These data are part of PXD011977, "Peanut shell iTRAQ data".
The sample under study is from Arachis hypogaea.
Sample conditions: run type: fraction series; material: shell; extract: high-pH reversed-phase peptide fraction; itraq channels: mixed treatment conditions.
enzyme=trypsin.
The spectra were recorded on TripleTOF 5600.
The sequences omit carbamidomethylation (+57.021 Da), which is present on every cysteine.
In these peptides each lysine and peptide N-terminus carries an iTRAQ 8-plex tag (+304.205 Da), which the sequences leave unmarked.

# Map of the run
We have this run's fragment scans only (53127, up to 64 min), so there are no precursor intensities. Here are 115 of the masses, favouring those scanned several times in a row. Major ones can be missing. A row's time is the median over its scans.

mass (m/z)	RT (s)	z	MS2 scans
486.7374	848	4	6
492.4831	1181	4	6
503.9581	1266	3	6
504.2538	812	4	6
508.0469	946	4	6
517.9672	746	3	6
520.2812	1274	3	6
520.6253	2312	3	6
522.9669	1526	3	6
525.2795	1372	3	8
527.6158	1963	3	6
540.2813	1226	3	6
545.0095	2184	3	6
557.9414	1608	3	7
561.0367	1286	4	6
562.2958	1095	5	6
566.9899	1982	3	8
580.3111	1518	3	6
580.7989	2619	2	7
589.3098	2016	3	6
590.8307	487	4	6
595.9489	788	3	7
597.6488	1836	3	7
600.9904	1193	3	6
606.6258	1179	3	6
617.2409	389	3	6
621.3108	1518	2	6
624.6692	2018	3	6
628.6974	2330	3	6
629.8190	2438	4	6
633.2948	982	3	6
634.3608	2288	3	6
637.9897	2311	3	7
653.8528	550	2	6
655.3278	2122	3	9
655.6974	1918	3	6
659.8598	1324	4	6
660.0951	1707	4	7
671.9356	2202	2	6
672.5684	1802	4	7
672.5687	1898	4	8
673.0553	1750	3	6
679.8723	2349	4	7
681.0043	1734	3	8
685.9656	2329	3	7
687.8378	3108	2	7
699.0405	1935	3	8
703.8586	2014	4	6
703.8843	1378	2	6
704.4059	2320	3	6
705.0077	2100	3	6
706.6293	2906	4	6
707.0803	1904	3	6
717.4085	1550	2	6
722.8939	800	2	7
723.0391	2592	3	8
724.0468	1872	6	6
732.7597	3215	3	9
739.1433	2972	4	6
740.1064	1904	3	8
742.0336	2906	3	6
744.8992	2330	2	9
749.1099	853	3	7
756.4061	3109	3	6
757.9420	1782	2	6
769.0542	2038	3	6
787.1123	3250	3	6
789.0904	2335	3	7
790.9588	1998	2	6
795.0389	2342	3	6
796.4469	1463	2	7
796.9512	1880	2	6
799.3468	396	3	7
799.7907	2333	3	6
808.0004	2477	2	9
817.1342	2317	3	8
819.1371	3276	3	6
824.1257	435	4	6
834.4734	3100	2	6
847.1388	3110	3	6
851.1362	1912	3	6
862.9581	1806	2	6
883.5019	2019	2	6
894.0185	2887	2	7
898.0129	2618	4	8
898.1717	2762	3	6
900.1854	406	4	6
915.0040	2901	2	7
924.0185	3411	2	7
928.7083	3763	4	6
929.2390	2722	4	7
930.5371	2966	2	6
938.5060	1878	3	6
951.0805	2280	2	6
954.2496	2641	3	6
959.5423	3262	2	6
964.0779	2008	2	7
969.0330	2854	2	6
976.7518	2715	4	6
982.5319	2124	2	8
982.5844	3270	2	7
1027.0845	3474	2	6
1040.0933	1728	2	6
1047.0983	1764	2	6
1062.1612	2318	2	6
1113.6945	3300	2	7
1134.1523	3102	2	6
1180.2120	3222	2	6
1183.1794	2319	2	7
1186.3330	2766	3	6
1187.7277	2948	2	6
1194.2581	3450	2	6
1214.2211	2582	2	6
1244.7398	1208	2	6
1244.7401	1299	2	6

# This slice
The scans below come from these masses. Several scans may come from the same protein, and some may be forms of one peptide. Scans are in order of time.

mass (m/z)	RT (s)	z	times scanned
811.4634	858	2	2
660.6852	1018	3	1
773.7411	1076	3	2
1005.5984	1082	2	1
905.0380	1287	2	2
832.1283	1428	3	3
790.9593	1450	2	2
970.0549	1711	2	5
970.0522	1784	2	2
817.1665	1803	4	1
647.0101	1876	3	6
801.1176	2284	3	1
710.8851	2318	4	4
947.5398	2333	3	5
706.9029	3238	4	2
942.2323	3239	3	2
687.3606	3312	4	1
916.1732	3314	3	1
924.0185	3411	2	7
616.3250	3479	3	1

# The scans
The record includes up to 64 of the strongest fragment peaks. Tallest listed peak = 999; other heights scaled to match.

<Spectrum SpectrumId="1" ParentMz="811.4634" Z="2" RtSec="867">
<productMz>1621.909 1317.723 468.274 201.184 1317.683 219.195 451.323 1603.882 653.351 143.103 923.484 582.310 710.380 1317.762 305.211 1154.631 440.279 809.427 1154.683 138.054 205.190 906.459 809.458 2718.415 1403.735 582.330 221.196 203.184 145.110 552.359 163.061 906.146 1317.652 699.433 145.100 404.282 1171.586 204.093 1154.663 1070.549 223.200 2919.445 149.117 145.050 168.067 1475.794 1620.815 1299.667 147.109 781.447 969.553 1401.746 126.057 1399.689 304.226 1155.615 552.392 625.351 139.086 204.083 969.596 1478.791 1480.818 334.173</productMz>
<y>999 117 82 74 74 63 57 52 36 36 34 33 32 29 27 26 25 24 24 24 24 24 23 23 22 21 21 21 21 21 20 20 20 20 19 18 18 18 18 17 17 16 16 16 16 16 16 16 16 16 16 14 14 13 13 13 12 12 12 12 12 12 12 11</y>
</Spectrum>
Fragment annotation:
  305.211 cleaved tag
  440.279 a1
  451.323 y1
  468.274 b1
  552.359 y2
  582.310 b2
  625.351 a3
  653.351 b3
  699.433 y3
  710.380 b4
  781.447 a5
  809.458 b5
  906.459 b6-NH3
  923.484 b6
  969.553 y6
  1070.549 b7
  1154.663 y8
  1171.586 b8
  1621.909 precursor
Best match: YNAGVNFTK, almost certain, 99%
From: Mitochondrial outer membrane protein porin (Ahy_A10g047731, A0A445B3G3)

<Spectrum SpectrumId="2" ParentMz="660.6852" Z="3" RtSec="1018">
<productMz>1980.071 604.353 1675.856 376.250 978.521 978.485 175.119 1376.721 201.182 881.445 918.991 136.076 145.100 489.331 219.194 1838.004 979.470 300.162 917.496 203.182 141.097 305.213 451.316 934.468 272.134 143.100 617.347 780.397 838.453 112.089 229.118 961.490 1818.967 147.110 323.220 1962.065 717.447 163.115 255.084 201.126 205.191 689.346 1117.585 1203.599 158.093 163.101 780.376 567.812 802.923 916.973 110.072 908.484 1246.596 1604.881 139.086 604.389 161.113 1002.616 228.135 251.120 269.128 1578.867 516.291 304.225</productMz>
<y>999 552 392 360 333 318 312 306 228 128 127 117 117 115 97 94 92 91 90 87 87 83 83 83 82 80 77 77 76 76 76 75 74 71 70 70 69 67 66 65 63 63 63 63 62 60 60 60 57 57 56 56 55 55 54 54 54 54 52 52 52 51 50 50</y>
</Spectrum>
Fragment annotation:
  136.076 imm(Y)
  158.093 y1-NH3
  175.119 y1
  272.134 y2-NH3
  300.162 y5-H2O++
  305.213 cleaved tag
  376.250 b1
  489.331 b2
  516.291 y4
  567.812 y9++
  604.353 b3
  617.347 y5
  717.447 b4
  780.397 y6
  802.923 y13++
  881.445 y7
  961.490 y8-NH3
  978.485 y8
  1117.585 y9-NH3
  1246.596 y10-NH3
  1376.721 y11
  1578.867 b11
  1980.071 precursor
Best match: ALDIERPTYTNLNR, almost certain, 99%
From: Tubulin alpha chain (Ahy_B10g106512, A0A444XB67)

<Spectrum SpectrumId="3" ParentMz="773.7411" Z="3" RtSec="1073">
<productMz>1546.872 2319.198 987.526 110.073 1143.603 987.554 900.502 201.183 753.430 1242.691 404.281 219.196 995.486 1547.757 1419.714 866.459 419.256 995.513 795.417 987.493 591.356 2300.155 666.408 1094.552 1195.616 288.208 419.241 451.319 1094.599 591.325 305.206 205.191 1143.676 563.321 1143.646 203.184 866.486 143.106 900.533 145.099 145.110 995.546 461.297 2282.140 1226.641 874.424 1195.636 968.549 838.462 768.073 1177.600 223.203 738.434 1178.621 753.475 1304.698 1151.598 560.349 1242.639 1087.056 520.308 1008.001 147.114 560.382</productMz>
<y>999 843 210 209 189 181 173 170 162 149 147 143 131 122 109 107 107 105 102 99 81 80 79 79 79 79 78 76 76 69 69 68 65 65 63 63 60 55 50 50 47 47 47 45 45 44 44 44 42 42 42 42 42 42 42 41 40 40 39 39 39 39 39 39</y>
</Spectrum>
Fragment annotation:
  110.073 imm(H)
  419.256 b1
  451.319 y1
  520.308 b2
  666.408 y3
  753.430 y4
  768.073 precursor-NH3+++
  795.417 b5
  866.459 b6
  900.502 y5
  987.554 y6
  995.513 b7
  1094.599 b8
  1177.600 b9-H2O
  1178.621 b9-NH3
  1195.636 b9
  1419.714 b11
Best match: NTAFGAEVTHSFSTNK, almost certain, 99%
From: Mitochondrial outer membrane protein porin (Ahy_A10g047731, A0A445B3G3)

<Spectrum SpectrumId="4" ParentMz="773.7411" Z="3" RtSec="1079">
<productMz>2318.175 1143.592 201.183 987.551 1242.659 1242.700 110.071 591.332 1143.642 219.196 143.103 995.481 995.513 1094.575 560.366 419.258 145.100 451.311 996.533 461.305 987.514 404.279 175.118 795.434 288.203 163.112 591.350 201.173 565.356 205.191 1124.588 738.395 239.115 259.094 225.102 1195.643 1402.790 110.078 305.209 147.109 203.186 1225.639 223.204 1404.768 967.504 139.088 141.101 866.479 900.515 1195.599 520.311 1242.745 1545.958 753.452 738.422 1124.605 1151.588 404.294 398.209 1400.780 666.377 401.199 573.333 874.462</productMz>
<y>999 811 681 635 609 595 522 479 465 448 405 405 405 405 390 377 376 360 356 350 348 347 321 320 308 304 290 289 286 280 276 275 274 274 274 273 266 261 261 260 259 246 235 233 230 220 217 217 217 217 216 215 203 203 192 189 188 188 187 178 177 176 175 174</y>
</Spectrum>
Same precursor as scan 3 and at about the same time. The peaks in common include scan 3's b5, b6, b7, b8, b9, y1, y5 and y6.
Fragment annotation:
  110.071 imm(H)
  419.258 b1
  451.311 y1
  520.311 b2
  565.356 y2
  573.333 b3-H2O
  591.332 b3
  738.422 b4
  753.452 y4
  795.434 b5
  866.479 b6
  900.515 y5
  987.551 y6
  995.513 b7
  1094.575 b8
  1124.605 y7
  1195.643 b9
  1225.639 y8
Best match: NTAFGAEVTHSFSTNK, almost certain, 99%
From: Mitochondrial outer membrane protein porin (Ahy_A10g047731, A0A445B3G3)

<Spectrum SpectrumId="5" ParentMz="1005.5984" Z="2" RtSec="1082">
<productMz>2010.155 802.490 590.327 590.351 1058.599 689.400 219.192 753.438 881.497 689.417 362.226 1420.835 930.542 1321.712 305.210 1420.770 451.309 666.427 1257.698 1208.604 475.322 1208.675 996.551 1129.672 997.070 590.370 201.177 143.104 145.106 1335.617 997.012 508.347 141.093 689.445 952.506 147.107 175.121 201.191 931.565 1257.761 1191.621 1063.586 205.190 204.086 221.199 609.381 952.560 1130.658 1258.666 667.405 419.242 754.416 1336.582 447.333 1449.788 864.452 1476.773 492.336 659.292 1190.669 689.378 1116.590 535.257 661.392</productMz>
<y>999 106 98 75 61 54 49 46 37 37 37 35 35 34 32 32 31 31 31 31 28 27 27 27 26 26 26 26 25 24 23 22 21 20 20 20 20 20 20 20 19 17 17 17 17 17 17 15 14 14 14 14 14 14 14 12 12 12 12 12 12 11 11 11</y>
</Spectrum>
Fragment annotation:
  305.210 cleaved tag
  451.309 y1
  475.322 b2
  508.347 y2
  590.351 b3
  609.381 y3
  689.417 b4
  753.438 y5
  802.490 b5
  881.497 y6
  930.542 b6
  996.551 precursor-H2O++
  997.070 precursor-NH3++
  1058.599 b7
  1063.586 y8-NH3
  1129.672 b8
  1191.621 y9-NH3
  1208.675 y9
  1257.698 b9
  1321.712 y10
Best match: GLDVIQQAQSGTGK, almost certain, 99%
From: RNA helicase (Ahy_A07g036260, A0A445CFQ1)

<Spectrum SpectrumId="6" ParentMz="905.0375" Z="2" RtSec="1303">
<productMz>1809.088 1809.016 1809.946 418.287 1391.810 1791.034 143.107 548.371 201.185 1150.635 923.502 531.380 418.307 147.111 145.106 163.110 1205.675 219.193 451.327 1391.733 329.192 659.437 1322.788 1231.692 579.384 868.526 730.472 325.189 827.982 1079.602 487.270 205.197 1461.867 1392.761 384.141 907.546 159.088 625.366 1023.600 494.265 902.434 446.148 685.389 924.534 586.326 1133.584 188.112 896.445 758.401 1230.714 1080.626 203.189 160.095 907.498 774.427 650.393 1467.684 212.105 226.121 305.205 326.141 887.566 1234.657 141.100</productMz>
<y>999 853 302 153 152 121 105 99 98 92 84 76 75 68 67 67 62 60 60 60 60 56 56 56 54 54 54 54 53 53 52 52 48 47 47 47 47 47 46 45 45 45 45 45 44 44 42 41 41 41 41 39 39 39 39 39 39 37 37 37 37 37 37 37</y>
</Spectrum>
Fragment annotation:
  329.192 y3
  487.270 y5
  531.380 b2
  586.326 y6
  659.437 b3
  685.389 y7
  730.472 b4
  923.502 y9
  1079.602 y11
  1133.584 y12-NH3
  1150.635 y12
  1322.788 b10
Best match: ILQAGVHTVVGTPGR, highly likely, 90%
From: a variant or close relative of RNA helicase (Ahy_A07g036260, A0A445CFQ1)

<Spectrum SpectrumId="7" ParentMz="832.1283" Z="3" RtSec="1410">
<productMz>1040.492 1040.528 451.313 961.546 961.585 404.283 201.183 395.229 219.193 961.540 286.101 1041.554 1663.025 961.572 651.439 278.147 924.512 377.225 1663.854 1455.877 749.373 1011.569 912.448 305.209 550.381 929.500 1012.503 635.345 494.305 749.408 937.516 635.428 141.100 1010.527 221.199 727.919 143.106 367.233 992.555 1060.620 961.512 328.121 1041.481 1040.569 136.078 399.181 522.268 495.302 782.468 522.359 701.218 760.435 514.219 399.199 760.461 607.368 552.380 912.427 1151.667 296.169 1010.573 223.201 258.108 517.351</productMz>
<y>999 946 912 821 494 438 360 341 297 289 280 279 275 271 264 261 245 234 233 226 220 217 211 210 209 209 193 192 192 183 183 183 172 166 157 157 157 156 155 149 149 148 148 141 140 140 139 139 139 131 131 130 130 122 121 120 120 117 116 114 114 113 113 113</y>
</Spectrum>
Fragment annotation:
  136.078 imm(Y)
  305.209 cleaved tag
  395.229 PPTV internal
  451.313 y1
  522.268 b2
  522.359 y2
  635.345 b3
  635.428 y3
  727.919 y12++
  749.373 b4
  912.448 b5
  961.572 y7
  1040.528 b6
  1060.620 y8
Best match: CGINYQPPTVVPGGDLAK, almost certain, 99%
From: Tubulin alpha chain (Ahy_B10g106512, A0A444XB67)

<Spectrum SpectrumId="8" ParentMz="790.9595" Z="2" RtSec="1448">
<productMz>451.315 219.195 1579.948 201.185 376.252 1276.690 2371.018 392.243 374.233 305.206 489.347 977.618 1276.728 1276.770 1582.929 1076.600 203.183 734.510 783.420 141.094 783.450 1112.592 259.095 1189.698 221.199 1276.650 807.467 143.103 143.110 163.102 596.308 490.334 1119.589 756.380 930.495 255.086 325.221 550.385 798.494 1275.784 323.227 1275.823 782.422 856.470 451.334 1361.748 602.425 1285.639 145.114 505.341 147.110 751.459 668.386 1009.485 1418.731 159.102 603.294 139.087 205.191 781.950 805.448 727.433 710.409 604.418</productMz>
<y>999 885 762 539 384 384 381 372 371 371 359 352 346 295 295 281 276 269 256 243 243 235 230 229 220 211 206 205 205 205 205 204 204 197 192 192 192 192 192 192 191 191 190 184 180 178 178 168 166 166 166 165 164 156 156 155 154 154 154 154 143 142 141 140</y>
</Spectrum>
Fragment annotation:
  392.243 b1
  451.315 y1
  550.385 y2
  668.386 b3
  781.950 precursor-H2O++
  783.420 b4
  798.494 y4
  930.495 b5
  1076.600 y6
  1112.592 b7-H2O
  1189.698 y7
Best match: SIYDFTVK, almost certain, 99%
From: Glutathione peroxidase (Ahy_B03g062450, A0A444ZUB3)

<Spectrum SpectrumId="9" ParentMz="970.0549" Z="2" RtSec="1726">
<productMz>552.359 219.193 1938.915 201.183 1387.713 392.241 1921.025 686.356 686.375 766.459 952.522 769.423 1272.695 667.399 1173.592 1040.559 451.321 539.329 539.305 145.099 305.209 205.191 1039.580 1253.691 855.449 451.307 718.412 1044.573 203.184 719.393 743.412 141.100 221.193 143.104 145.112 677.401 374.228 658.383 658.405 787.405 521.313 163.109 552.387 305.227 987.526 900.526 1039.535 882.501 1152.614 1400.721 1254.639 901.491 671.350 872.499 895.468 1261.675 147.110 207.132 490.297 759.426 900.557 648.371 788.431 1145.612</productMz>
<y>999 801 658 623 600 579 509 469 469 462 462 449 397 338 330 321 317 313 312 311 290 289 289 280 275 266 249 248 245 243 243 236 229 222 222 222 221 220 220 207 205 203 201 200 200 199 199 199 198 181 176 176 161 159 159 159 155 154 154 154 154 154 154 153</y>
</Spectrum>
Fragment annotation:
  392.241 b1
  451.321 y1
  521.313 b2-H2O
  539.305 b2
  552.359 y2
  658.383 a3
  667.399 y3
  686.375 b3
  766.459 y4
  769.423 b4-H2O
  882.501 b5-H2O
  900.526 b5
  952.522 y6
  987.526 b6
  1044.573 b7
  1145.612 a8
  1173.592 b8
  1253.691 y9
  1272.695 b9
  1387.713 b10
Best match: SFFTISGEVDTK, almost certain, 99%
From: Mitochondrial outer membrane protein porin (Ahy_A10g047731, A0A445B3G3)

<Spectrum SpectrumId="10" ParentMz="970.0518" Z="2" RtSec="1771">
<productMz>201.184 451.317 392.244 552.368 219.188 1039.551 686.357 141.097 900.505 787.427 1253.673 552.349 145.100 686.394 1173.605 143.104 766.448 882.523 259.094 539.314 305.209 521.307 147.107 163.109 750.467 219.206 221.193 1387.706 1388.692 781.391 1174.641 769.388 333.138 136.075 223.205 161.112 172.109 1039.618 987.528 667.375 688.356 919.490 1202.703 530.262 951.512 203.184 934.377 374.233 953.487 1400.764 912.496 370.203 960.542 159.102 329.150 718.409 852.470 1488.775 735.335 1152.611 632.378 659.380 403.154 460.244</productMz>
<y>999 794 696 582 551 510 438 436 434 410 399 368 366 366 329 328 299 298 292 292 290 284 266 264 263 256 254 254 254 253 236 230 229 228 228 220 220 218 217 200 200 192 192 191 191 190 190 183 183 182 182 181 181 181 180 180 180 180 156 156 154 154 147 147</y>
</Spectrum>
The same precursor as scan 9. The peaks in common include scan 9's b5, b6, b8, b10, y1, y2, y4 and y9.
Fragment annotation:
  392.244 b1
  451.317 y1
  521.307 b2-H2O
  539.314 b2
  552.368 y2
  686.394 b3
  766.448 y4
  787.427 b4
  900.505 b5
  987.528 b6
  1039.551 y7
  1173.605 b8
  1253.673 y9
  1387.706 b10
  1400.764 y10
  1488.775 b11
Best match: SFFTISGEVDTK, almost certain, 99%
From: Mitochondrial outer membrane protein porin (Ahy_A10g047731, A0A445B3G3)

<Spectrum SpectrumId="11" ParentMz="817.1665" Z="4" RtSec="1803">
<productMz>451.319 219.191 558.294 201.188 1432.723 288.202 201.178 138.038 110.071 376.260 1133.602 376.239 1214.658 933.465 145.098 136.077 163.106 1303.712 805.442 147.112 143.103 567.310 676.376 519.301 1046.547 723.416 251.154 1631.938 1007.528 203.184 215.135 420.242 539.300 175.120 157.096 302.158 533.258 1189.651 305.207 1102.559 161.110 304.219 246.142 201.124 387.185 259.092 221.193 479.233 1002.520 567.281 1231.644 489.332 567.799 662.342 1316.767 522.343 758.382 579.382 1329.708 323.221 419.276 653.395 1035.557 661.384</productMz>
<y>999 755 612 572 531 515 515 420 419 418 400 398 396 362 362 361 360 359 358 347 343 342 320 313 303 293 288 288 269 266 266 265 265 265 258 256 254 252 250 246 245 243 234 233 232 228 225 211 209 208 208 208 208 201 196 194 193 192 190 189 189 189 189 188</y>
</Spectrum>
Fragment annotation:
  110.071 imm(H)
  136.077 imm(Y)
  387.185 SVAE internal
  451.319 y1
  479.233 y6-NH3++
  558.294 b7-H2O++
  653.395 y3
  676.376 b3
  933.465 b5
  1046.547 b6
  1133.602 b7
  1214.658 b8-H2O
  1303.712 b9
  1432.723 b10
Best match: AYHEQLSVAEITNSAFEPSSM(ox)MAK, more likely than not, 70% / AYHEQLSVSEITNSAFEPSSMMAK, less likely, 15%
Different peptides fit this precursor.
From: a variant or close relative of Tubulin alpha chain (Ahy_B10g106512, A0A444XB67), if the peptide is right

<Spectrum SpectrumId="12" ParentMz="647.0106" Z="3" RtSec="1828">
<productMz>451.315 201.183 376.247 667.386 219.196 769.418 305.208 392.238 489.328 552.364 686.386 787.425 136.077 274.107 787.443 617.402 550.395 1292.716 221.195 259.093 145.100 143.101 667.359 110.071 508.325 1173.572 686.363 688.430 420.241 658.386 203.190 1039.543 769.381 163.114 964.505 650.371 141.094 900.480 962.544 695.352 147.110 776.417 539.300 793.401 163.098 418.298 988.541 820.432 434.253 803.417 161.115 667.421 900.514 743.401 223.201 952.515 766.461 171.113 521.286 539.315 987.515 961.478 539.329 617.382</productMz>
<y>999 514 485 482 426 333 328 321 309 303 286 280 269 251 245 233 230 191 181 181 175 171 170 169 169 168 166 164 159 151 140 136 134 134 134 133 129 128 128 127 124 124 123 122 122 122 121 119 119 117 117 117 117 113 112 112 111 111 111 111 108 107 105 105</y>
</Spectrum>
Same neutral mass as scan 10, in a different charge state. Shared peaks include that scan's b2, b3, b4, b5, y1, y2, y4 and y7.
Fragment annotation:
  392.238 b1
  451.315 y1
  539.315 b2
  552.364 y2
  650.371 y3-NH3
  658.386 a3
  667.386 y3
  686.386 b3
  766.461 y4
  769.418 b4-H2O
  787.425 b4
  900.514 b5
  952.515 y6
  1039.543 y7
Best match: SFFTISGEVDTK, almost certain, 99%
From: Mitochondrial outer membrane protein porin (Ahy_A10g047731, A0A445B3G3)

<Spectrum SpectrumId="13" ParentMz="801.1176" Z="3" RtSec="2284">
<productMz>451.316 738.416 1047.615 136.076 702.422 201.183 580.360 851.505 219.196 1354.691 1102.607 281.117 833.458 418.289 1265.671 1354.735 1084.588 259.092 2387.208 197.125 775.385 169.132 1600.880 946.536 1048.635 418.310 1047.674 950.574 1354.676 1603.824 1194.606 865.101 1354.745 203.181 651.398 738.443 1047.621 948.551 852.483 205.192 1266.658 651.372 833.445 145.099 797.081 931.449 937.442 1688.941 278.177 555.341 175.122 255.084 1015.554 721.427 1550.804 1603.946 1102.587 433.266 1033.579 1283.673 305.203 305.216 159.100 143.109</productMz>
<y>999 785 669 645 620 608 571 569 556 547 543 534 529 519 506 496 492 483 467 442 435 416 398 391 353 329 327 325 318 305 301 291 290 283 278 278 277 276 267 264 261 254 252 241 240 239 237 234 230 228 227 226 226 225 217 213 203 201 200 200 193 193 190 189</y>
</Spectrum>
Fragment annotation:
  136.076 imm(Y)
  278.177 b2++
  418.289 b1
  451.316 y1
  555.341 b2
  580.360 y2
  651.398 y3
  702.422 b3
  738.443 y4
  833.458 b4
  851.505 y5
  946.536 b5
  950.574 y6
  1015.554 b6-H2O
  1033.579 b6
  1047.621 y7
  1102.607 b7-H2O
  1265.671 b8-H2O
  1283.673 b8
  1354.735 b9
  1550.804 b11
Best match: IHFMLSSYAPVISAEK, almost certain, 99%
From: a variant or close relative of Tubulin alpha chain (Ahy_B10g106512, A0A444XB67)

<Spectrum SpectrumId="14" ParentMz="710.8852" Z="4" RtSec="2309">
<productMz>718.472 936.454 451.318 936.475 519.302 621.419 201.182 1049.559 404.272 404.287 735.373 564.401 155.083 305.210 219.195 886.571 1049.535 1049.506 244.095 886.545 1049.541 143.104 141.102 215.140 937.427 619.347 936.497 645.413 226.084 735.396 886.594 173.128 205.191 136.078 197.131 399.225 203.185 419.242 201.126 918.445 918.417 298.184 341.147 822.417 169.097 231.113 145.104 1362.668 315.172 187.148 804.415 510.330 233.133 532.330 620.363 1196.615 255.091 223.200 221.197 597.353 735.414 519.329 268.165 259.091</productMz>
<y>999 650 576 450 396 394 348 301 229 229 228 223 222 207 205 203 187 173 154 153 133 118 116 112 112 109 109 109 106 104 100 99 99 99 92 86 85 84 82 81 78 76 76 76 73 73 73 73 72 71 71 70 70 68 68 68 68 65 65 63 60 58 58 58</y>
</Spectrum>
Fragment annotation:
  141.102 PA-CO internal
  155.083 PG internal
  169.097 PA internal
  215.140 TI internal
  268.165 PGL internal
  305.210 cleaved tag
  341.147 NEP internal
  404.287 b1
  451.318 y1
  519.302 b2
  564.401 y2
  620.363 b3
  621.419 y3
  718.472 y4
  735.373 b4
  804.415 b5-H2O
  822.417 b5
  886.571 y6
  918.445 b6-H2O
  936.454 b6
  1049.541 b7
  1196.615 b8
Best match: VDTDSNLFTTITVNEPAPGLK, almost certain, 99%
From: Mitochondrial outer membrane protein porin (Ahy_A10g047731, A0A445B3G3)

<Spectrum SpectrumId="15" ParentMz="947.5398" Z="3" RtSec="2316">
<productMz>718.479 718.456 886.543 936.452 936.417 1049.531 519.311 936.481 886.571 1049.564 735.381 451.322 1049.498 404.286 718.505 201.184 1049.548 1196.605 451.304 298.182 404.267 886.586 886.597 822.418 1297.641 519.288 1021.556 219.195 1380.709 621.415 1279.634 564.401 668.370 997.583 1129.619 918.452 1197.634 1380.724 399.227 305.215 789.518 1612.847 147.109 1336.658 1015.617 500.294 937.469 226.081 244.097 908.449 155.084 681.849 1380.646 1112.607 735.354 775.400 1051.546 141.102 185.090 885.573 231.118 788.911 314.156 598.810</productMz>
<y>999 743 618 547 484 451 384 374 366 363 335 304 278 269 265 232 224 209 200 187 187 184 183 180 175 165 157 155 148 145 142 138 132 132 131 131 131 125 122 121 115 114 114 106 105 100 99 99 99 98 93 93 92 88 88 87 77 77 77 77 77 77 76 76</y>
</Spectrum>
The same neutral mass as scan 14, in a different charge state and at about the same time. Recurring here: that scan's b6, b7, b8, y1, y2, y3, y4 and y6.
Fragment annotation:
  155.084 PG internal
  305.215 cleaved tag
  404.286 b1
  451.322 y1
  519.311 b2
  564.401 y2
  621.415 y3
  718.479 y4
  735.381 b4
  789.518 y5
  822.418 b5
  886.571 y6
  918.452 b6-H2O
  936.452 b6
  997.583 y7-H2O
  1015.617 y7
  1021.556 a7
  1049.548 b7
  1112.607 y8-NH3
  1196.605 b8
  1279.634 b9-H2O
  1297.641 b9
  1380.709 b10-H2O
  1612.847 b12
Best match: VDTDSNLFTTITVNEPAPGLK, almost certain, 99%
From: Mitochondrial outer membrane protein porin (Ahy_A10g047731, A0A445B3G3)

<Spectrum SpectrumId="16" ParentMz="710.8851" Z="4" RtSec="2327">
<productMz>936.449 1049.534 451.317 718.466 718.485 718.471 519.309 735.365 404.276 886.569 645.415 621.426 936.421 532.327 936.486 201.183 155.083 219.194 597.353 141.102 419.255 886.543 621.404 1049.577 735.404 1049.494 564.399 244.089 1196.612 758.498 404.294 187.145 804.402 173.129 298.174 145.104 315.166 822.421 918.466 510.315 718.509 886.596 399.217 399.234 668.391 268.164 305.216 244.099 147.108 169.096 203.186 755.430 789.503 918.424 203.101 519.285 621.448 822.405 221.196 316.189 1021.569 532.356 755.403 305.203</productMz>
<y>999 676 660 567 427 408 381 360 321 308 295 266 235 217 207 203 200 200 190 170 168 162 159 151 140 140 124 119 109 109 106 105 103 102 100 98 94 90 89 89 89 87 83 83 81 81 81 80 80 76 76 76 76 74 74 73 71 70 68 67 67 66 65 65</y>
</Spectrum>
Same precursor as scan 14 and at about the same time. Shared peaks include that scan's b6, b7, b8, y1, y2, y3, y4 and y6.
Fragment annotation:
  268.164 PGL internal
  315.166 SNL internal
  404.276 b1
  451.317 y1
  519.309 b2
  564.399 y2
  621.426 y3
  718.471 y4
  789.503 y5
  804.402 b5-H2O
  822.421 b5
  886.569 y6
  936.449 b6
  1049.534 b7
  1196.612 b8
Best match: VDTDSNLFTTITVNEPAPGLK, almost certain, 99%
From: Mitochondrial outer membrane protein porin (Ahy_A10g047731, A0A445B3G3)

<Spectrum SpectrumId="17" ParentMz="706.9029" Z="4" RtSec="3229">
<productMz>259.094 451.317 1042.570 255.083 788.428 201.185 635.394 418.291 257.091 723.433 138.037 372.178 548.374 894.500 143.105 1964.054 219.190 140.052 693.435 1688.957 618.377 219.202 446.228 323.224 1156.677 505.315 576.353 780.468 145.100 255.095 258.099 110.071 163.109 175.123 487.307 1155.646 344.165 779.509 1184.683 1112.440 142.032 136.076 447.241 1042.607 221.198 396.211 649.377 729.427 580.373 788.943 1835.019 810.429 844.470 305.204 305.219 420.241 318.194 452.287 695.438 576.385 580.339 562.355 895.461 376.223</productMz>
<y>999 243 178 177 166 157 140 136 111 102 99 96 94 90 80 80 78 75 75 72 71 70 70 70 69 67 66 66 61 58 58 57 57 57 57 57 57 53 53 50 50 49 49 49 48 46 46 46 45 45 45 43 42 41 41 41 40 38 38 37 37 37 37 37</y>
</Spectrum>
Fragment annotation:
  136.076 imm(Y)
  451.317 y1
  618.377 y3-NH3
  635.394 y3
  649.377 b6++
  788.428 b8++
  1156.677 a5
  1184.683 b5
  1688.957 b9
  1964.054 b11
Best match: GFKDQIYDIFQLLPSK, highly likely, 90%
From: RNA helicase (Ahy_A07g036260, A0A445CFQ1)

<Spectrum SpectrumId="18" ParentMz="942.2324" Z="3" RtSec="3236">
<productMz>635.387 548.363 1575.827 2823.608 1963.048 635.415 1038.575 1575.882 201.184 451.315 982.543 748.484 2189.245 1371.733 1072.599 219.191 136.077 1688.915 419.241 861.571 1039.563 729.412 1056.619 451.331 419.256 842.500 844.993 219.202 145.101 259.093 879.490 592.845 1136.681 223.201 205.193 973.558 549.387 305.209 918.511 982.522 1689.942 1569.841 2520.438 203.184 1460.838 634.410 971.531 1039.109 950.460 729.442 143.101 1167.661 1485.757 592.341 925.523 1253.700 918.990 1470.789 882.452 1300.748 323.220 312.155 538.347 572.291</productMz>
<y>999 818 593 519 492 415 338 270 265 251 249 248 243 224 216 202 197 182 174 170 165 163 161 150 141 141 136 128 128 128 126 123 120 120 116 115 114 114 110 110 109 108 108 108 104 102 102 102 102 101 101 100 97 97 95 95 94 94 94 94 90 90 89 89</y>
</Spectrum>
Fragment annotation:
  136.077 imm(Y)
  451.315 y1
  538.347 y2
  592.845 b5++
  635.415 y3
  748.484 y4
  844.993 b9++
  861.571 y5
  918.511 b10++
  982.543 b11++
  1056.619 b4
  1136.681 y7
  1167.661 b5-NH3
  1460.838 b7
  1575.882 b8
  1688.915 b9
Best match: GFKDQIYDIFQLLPSK, almost certain, 99%
From: RNA helicase (Ahy_A07g036260, A0A445CFQ1)

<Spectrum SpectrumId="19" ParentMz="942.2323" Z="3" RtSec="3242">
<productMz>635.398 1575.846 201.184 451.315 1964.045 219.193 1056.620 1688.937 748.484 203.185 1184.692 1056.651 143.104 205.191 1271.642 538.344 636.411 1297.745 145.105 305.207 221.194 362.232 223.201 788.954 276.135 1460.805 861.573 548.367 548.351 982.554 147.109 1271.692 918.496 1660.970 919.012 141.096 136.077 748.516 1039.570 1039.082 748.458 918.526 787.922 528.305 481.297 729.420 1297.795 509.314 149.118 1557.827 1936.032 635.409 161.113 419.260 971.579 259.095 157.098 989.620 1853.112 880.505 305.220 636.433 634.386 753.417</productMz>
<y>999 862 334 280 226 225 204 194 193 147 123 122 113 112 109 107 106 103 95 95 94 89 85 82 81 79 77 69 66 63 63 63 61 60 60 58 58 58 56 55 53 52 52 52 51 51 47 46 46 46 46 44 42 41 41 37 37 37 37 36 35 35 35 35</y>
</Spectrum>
Same precursor as scan 18 and at about the same time. Shared peaks include that scan's b4, b9, b10++, b11++, y1, y2, y4 and y5.
Fragment annotation:
  136.077 imm(Y)
  276.135 FQ internal
  362.232 b1
  451.315 y1
  481.297 a2
  538.344 y2
  635.398 y3
  748.484 y4
  861.573 y5
  918.526 b10++
  982.554 b11++
  989.620 y6
  1039.082 b12++
  1056.620 b4
  1184.692 b5
  1297.795 b6
  1460.805 b7
  1557.827 b8-H2O
  1575.846 b8
  1688.937 b9
  1964.045 b11
Best match: GFKDQIYDIFQLLPSK, almost certain, 99%
From: RNA helicase (Ahy_A07g036260, A0A445CFQ1)

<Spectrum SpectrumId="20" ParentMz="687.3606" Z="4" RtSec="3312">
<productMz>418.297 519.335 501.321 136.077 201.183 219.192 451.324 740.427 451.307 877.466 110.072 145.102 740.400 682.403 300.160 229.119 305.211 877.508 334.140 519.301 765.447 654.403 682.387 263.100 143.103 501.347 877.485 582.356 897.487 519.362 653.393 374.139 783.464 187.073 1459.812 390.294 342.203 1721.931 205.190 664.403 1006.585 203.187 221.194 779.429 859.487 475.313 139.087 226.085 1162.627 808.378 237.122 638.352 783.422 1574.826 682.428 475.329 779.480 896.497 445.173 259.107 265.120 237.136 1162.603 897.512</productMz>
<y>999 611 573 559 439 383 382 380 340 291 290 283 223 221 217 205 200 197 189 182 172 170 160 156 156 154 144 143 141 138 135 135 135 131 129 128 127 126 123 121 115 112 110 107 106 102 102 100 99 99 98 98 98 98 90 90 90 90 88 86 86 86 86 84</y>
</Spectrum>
Fragment annotation:
  110.072 imm(H)
  136.077 imm(Y)
  229.119 LD internal
  237.122 TY-CO internal
  237.136 VH internal
  263.100 FD internal
  265.120 TY internal
  305.211 cleaved tag
  334.140 FDA internal
  342.203 LLD internal
  390.294 a1
  418.297 b1
  451.324 y1
  519.335 b2
  582.356 y2
  638.352 y9++
  653.393 y3
  654.403 a3
  664.403 b3-H2O
  682.403 b3
  740.427 y4
  765.447 b4-H2O
  779.429 y12-NH3++
  783.464 b4
  859.487 y5-H2O
  877.485 y5
  897.487 b5
  1162.627 y8
  1459.812 y11
  1574.826 y12
  1721.931 y13
Best match: LTYTNQFDALLDAVHSAMK, almost certain, 99%
From: glucan endo-1,3-beta-D-glucosidase (Ahy_A04g017157, A0A445DA68)

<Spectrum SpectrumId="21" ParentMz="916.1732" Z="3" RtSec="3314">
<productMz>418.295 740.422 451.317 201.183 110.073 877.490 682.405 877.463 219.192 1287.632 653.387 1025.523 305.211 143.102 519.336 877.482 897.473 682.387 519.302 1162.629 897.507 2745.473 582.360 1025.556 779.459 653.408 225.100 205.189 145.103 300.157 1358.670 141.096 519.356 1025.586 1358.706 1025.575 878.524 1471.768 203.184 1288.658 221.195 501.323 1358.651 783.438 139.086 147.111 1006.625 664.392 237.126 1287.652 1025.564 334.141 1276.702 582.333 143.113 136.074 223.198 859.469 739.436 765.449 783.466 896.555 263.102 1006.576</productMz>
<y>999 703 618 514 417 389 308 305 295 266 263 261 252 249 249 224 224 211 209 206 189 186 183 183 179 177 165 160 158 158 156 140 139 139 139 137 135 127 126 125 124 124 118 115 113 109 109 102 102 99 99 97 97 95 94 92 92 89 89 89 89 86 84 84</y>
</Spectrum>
The same neutral mass as scan 20, at another charge and at about the same time. The peaks in common include scan 20's b4, b5, y1, y2, y3, y4, y5 and y8.
Fragment annotation:
  110.073 imm(H)
  136.074 imm(Y)
  225.100 HS internal
  263.102 FD internal
  300.157 DAL internal
  305.211 cleaved tag
  334.141 FDA internal
  418.295 b1
  451.317 y1
  519.336 b2
  582.360 y2
  653.387 y3
  664.392 b3-H2O
  682.405 b3
  740.422 y4
  765.449 b4-H2O
  783.466 b4
  859.469 y5-H2O
  877.490 y5
  897.507 b5
  1025.556 b6
  1162.629 y8
  1287.652 b8
  1288.658 b8 isotope
  1358.706 b9
  1471.768 b10
Best match: LTYTNQFDALLDAVHSAMK, almost certain, 99%
From: glucan endo-1,3-beta-D-glucosidase (Ahy_A04g017157, A0A445DA68)

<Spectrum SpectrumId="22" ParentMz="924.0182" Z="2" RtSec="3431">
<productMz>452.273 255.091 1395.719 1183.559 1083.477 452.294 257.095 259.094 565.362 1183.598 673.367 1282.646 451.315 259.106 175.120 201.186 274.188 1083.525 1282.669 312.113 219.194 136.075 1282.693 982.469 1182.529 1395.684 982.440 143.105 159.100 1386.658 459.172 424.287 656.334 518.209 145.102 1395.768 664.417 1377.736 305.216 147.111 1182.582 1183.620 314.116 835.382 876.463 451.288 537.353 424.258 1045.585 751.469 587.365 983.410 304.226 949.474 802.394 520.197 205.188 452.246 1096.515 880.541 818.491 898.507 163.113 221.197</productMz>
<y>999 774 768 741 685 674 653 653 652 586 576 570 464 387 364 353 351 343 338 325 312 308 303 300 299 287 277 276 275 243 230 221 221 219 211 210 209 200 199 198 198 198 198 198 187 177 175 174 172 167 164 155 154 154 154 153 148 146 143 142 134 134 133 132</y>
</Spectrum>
Fragment annotation:
  175.120 y1
  274.188 y2
  424.287 a1
  452.273 b1
  565.362 b2
  656.334 y7-NH3
  673.367 y7
  751.469 b4
  802.394 y8
  949.474 y9
  1045.585 b6
  1183.559 y11
  1282.646 y12
  1377.736 y13-H2O
  1395.719 y13
Best match: FIVSFFEGGVGEVR, almost certain, 99%
From: SMP-30/Gluconolactonase/LRE-like region domain-containing protein (Ahy_B09g096037, A0A444XHY4)

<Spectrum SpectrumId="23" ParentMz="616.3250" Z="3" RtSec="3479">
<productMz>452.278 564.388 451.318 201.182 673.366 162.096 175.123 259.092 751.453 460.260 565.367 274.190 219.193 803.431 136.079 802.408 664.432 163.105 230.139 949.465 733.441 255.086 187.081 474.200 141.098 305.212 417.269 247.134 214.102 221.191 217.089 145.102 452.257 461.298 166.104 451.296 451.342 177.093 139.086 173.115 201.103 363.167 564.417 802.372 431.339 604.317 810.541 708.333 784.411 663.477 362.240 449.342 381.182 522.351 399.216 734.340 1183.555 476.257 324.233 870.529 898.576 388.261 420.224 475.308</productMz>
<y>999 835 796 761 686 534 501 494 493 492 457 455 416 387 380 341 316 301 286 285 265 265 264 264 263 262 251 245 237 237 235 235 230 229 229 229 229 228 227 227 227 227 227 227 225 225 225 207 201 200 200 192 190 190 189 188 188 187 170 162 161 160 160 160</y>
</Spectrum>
The same neutral mass as scan 22, in a different charge state. The peaks in common include scan 22's b1, b2, b4, y2, y7, y8, y9 and y11.
Fragment annotation:
  274.190 y2
  305.212 cleaved tag
  452.278 b1
  460.260 y4
  565.367 b2
  664.432 b3
  673.366 y7
  733.441 b4-H2O
  751.453 b4
  802.408 y8
  949.465 y9
  1183.555 y11
Best match: FIVSFFEGGVGEVR, almost certain, 99%
From: SMP-30/Gluconolactonase/LRE-like region domain-containing protein (Ahy_B09g096037, A0A444XHY4)

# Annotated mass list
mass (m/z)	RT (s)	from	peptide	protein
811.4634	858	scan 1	YNAGVNFTK	Mitochondrial outer membrane protein porin (A0A445B3G3)
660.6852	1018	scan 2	ALDIERPTYTNLNR	Tubulin alpha chain (A0A444XB67)
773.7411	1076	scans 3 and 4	NTAFGAEVTHSFSTNK	Mitochondrial outer membrane protein porin (A0A445B3G3)
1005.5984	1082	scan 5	GLDVIQQAQSGTGK	RNA helicase (A0A445CFQ1)
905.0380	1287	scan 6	ILQAGVHTVVGTPGR	a variant or close relative of RNA helicase (A0A445CFQ1)
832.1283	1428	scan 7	CGINYQPPTVVPGGDLAK	Tubulin alpha chain (A0A444XB67)
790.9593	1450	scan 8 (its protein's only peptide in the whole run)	SIYDFTVK	Glutathione peroxidase (A0A444ZUB3) (rests on one peptide)
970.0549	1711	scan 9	SFFTISGEVDTK	Mitochondrial outer membrane protein porin (A0A445B3G3)
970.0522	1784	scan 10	SFFTISGEVDTK	Mitochondrial outer membrane protein porin (A0A445B3G3)
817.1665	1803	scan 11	AYHEQLSVAEITNSAFEPSSM(ox)MAK (uncertain)	a variant or close relative of Tubulin alpha chain (A0A444XB67), if the peptide is right
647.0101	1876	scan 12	SFFTISGEVDTK	Mitochondrial outer membrane protein porin (A0A445B3G3)
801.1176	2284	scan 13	IHFMLSSYAPVISAEK	a variant or close relative of Tubulin alpha chain (A0A444XB67)
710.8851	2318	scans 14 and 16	VDTDSNLFTTITVNEPAPGLK	Mitochondrial outer membrane protein porin (A0A445B3G3)
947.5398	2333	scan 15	VDTDSNLFTTITVNEPAPGLK	Mitochondrial outer membrane protein porin (A0A445B3G3)
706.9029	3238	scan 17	GFKDQIYDIFQLLPSK	RNA helicase (A0A445CFQ1)
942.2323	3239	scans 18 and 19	GFKDQIYDIFQLLPSK	RNA helicase (A0A445CFQ1)
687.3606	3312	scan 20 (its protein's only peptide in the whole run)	LTYTNQFDALLDAVHSAMK	glucan endo-1,3-beta-D-glucosidase (A0A445DA68) (rests on one peptide)
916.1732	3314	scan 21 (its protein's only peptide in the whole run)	LTYTNQFDALLDAVHSAMK	glucan endo-1,3-beta-D-glucosidase (A0A445DA68) (rests on one peptide)
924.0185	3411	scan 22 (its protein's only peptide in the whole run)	FIVSFFEGGVGEVR	SMP-30/Gluconolactonase/LRE-like region domain-containing protein (A0A444XHY4) (rests on one peptide)
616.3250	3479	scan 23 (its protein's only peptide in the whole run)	FIVSFFEGGVGEVR	SMP-30/Gluconolactonase/LRE-like region domain-containing protein (A0A444XHY4) (rests on one peptide)

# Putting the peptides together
- Scans 1, 3, 4, 9, 10, 12, 14, 15 and 16: 4 peptides of Mitochondrial outer membrane protein porin (Ahy_A10g047731, A0A445B3G3). These scans cover residues 71-91, 158-166, 195-210 and 249-260 of its 276 residues.
- Scans 2, 7 and 13: 3 peptides of Tubulin alpha chain (Ahy_B10g106512, A0A444XB67) or of its close relatives. Scan 11 may belong here too.
- Scans 5, 6, 17, 18 and 19: 3 peptides of RNA helicase (Ahy_A07g036260, A0A445CFQ1) or of its close relatives.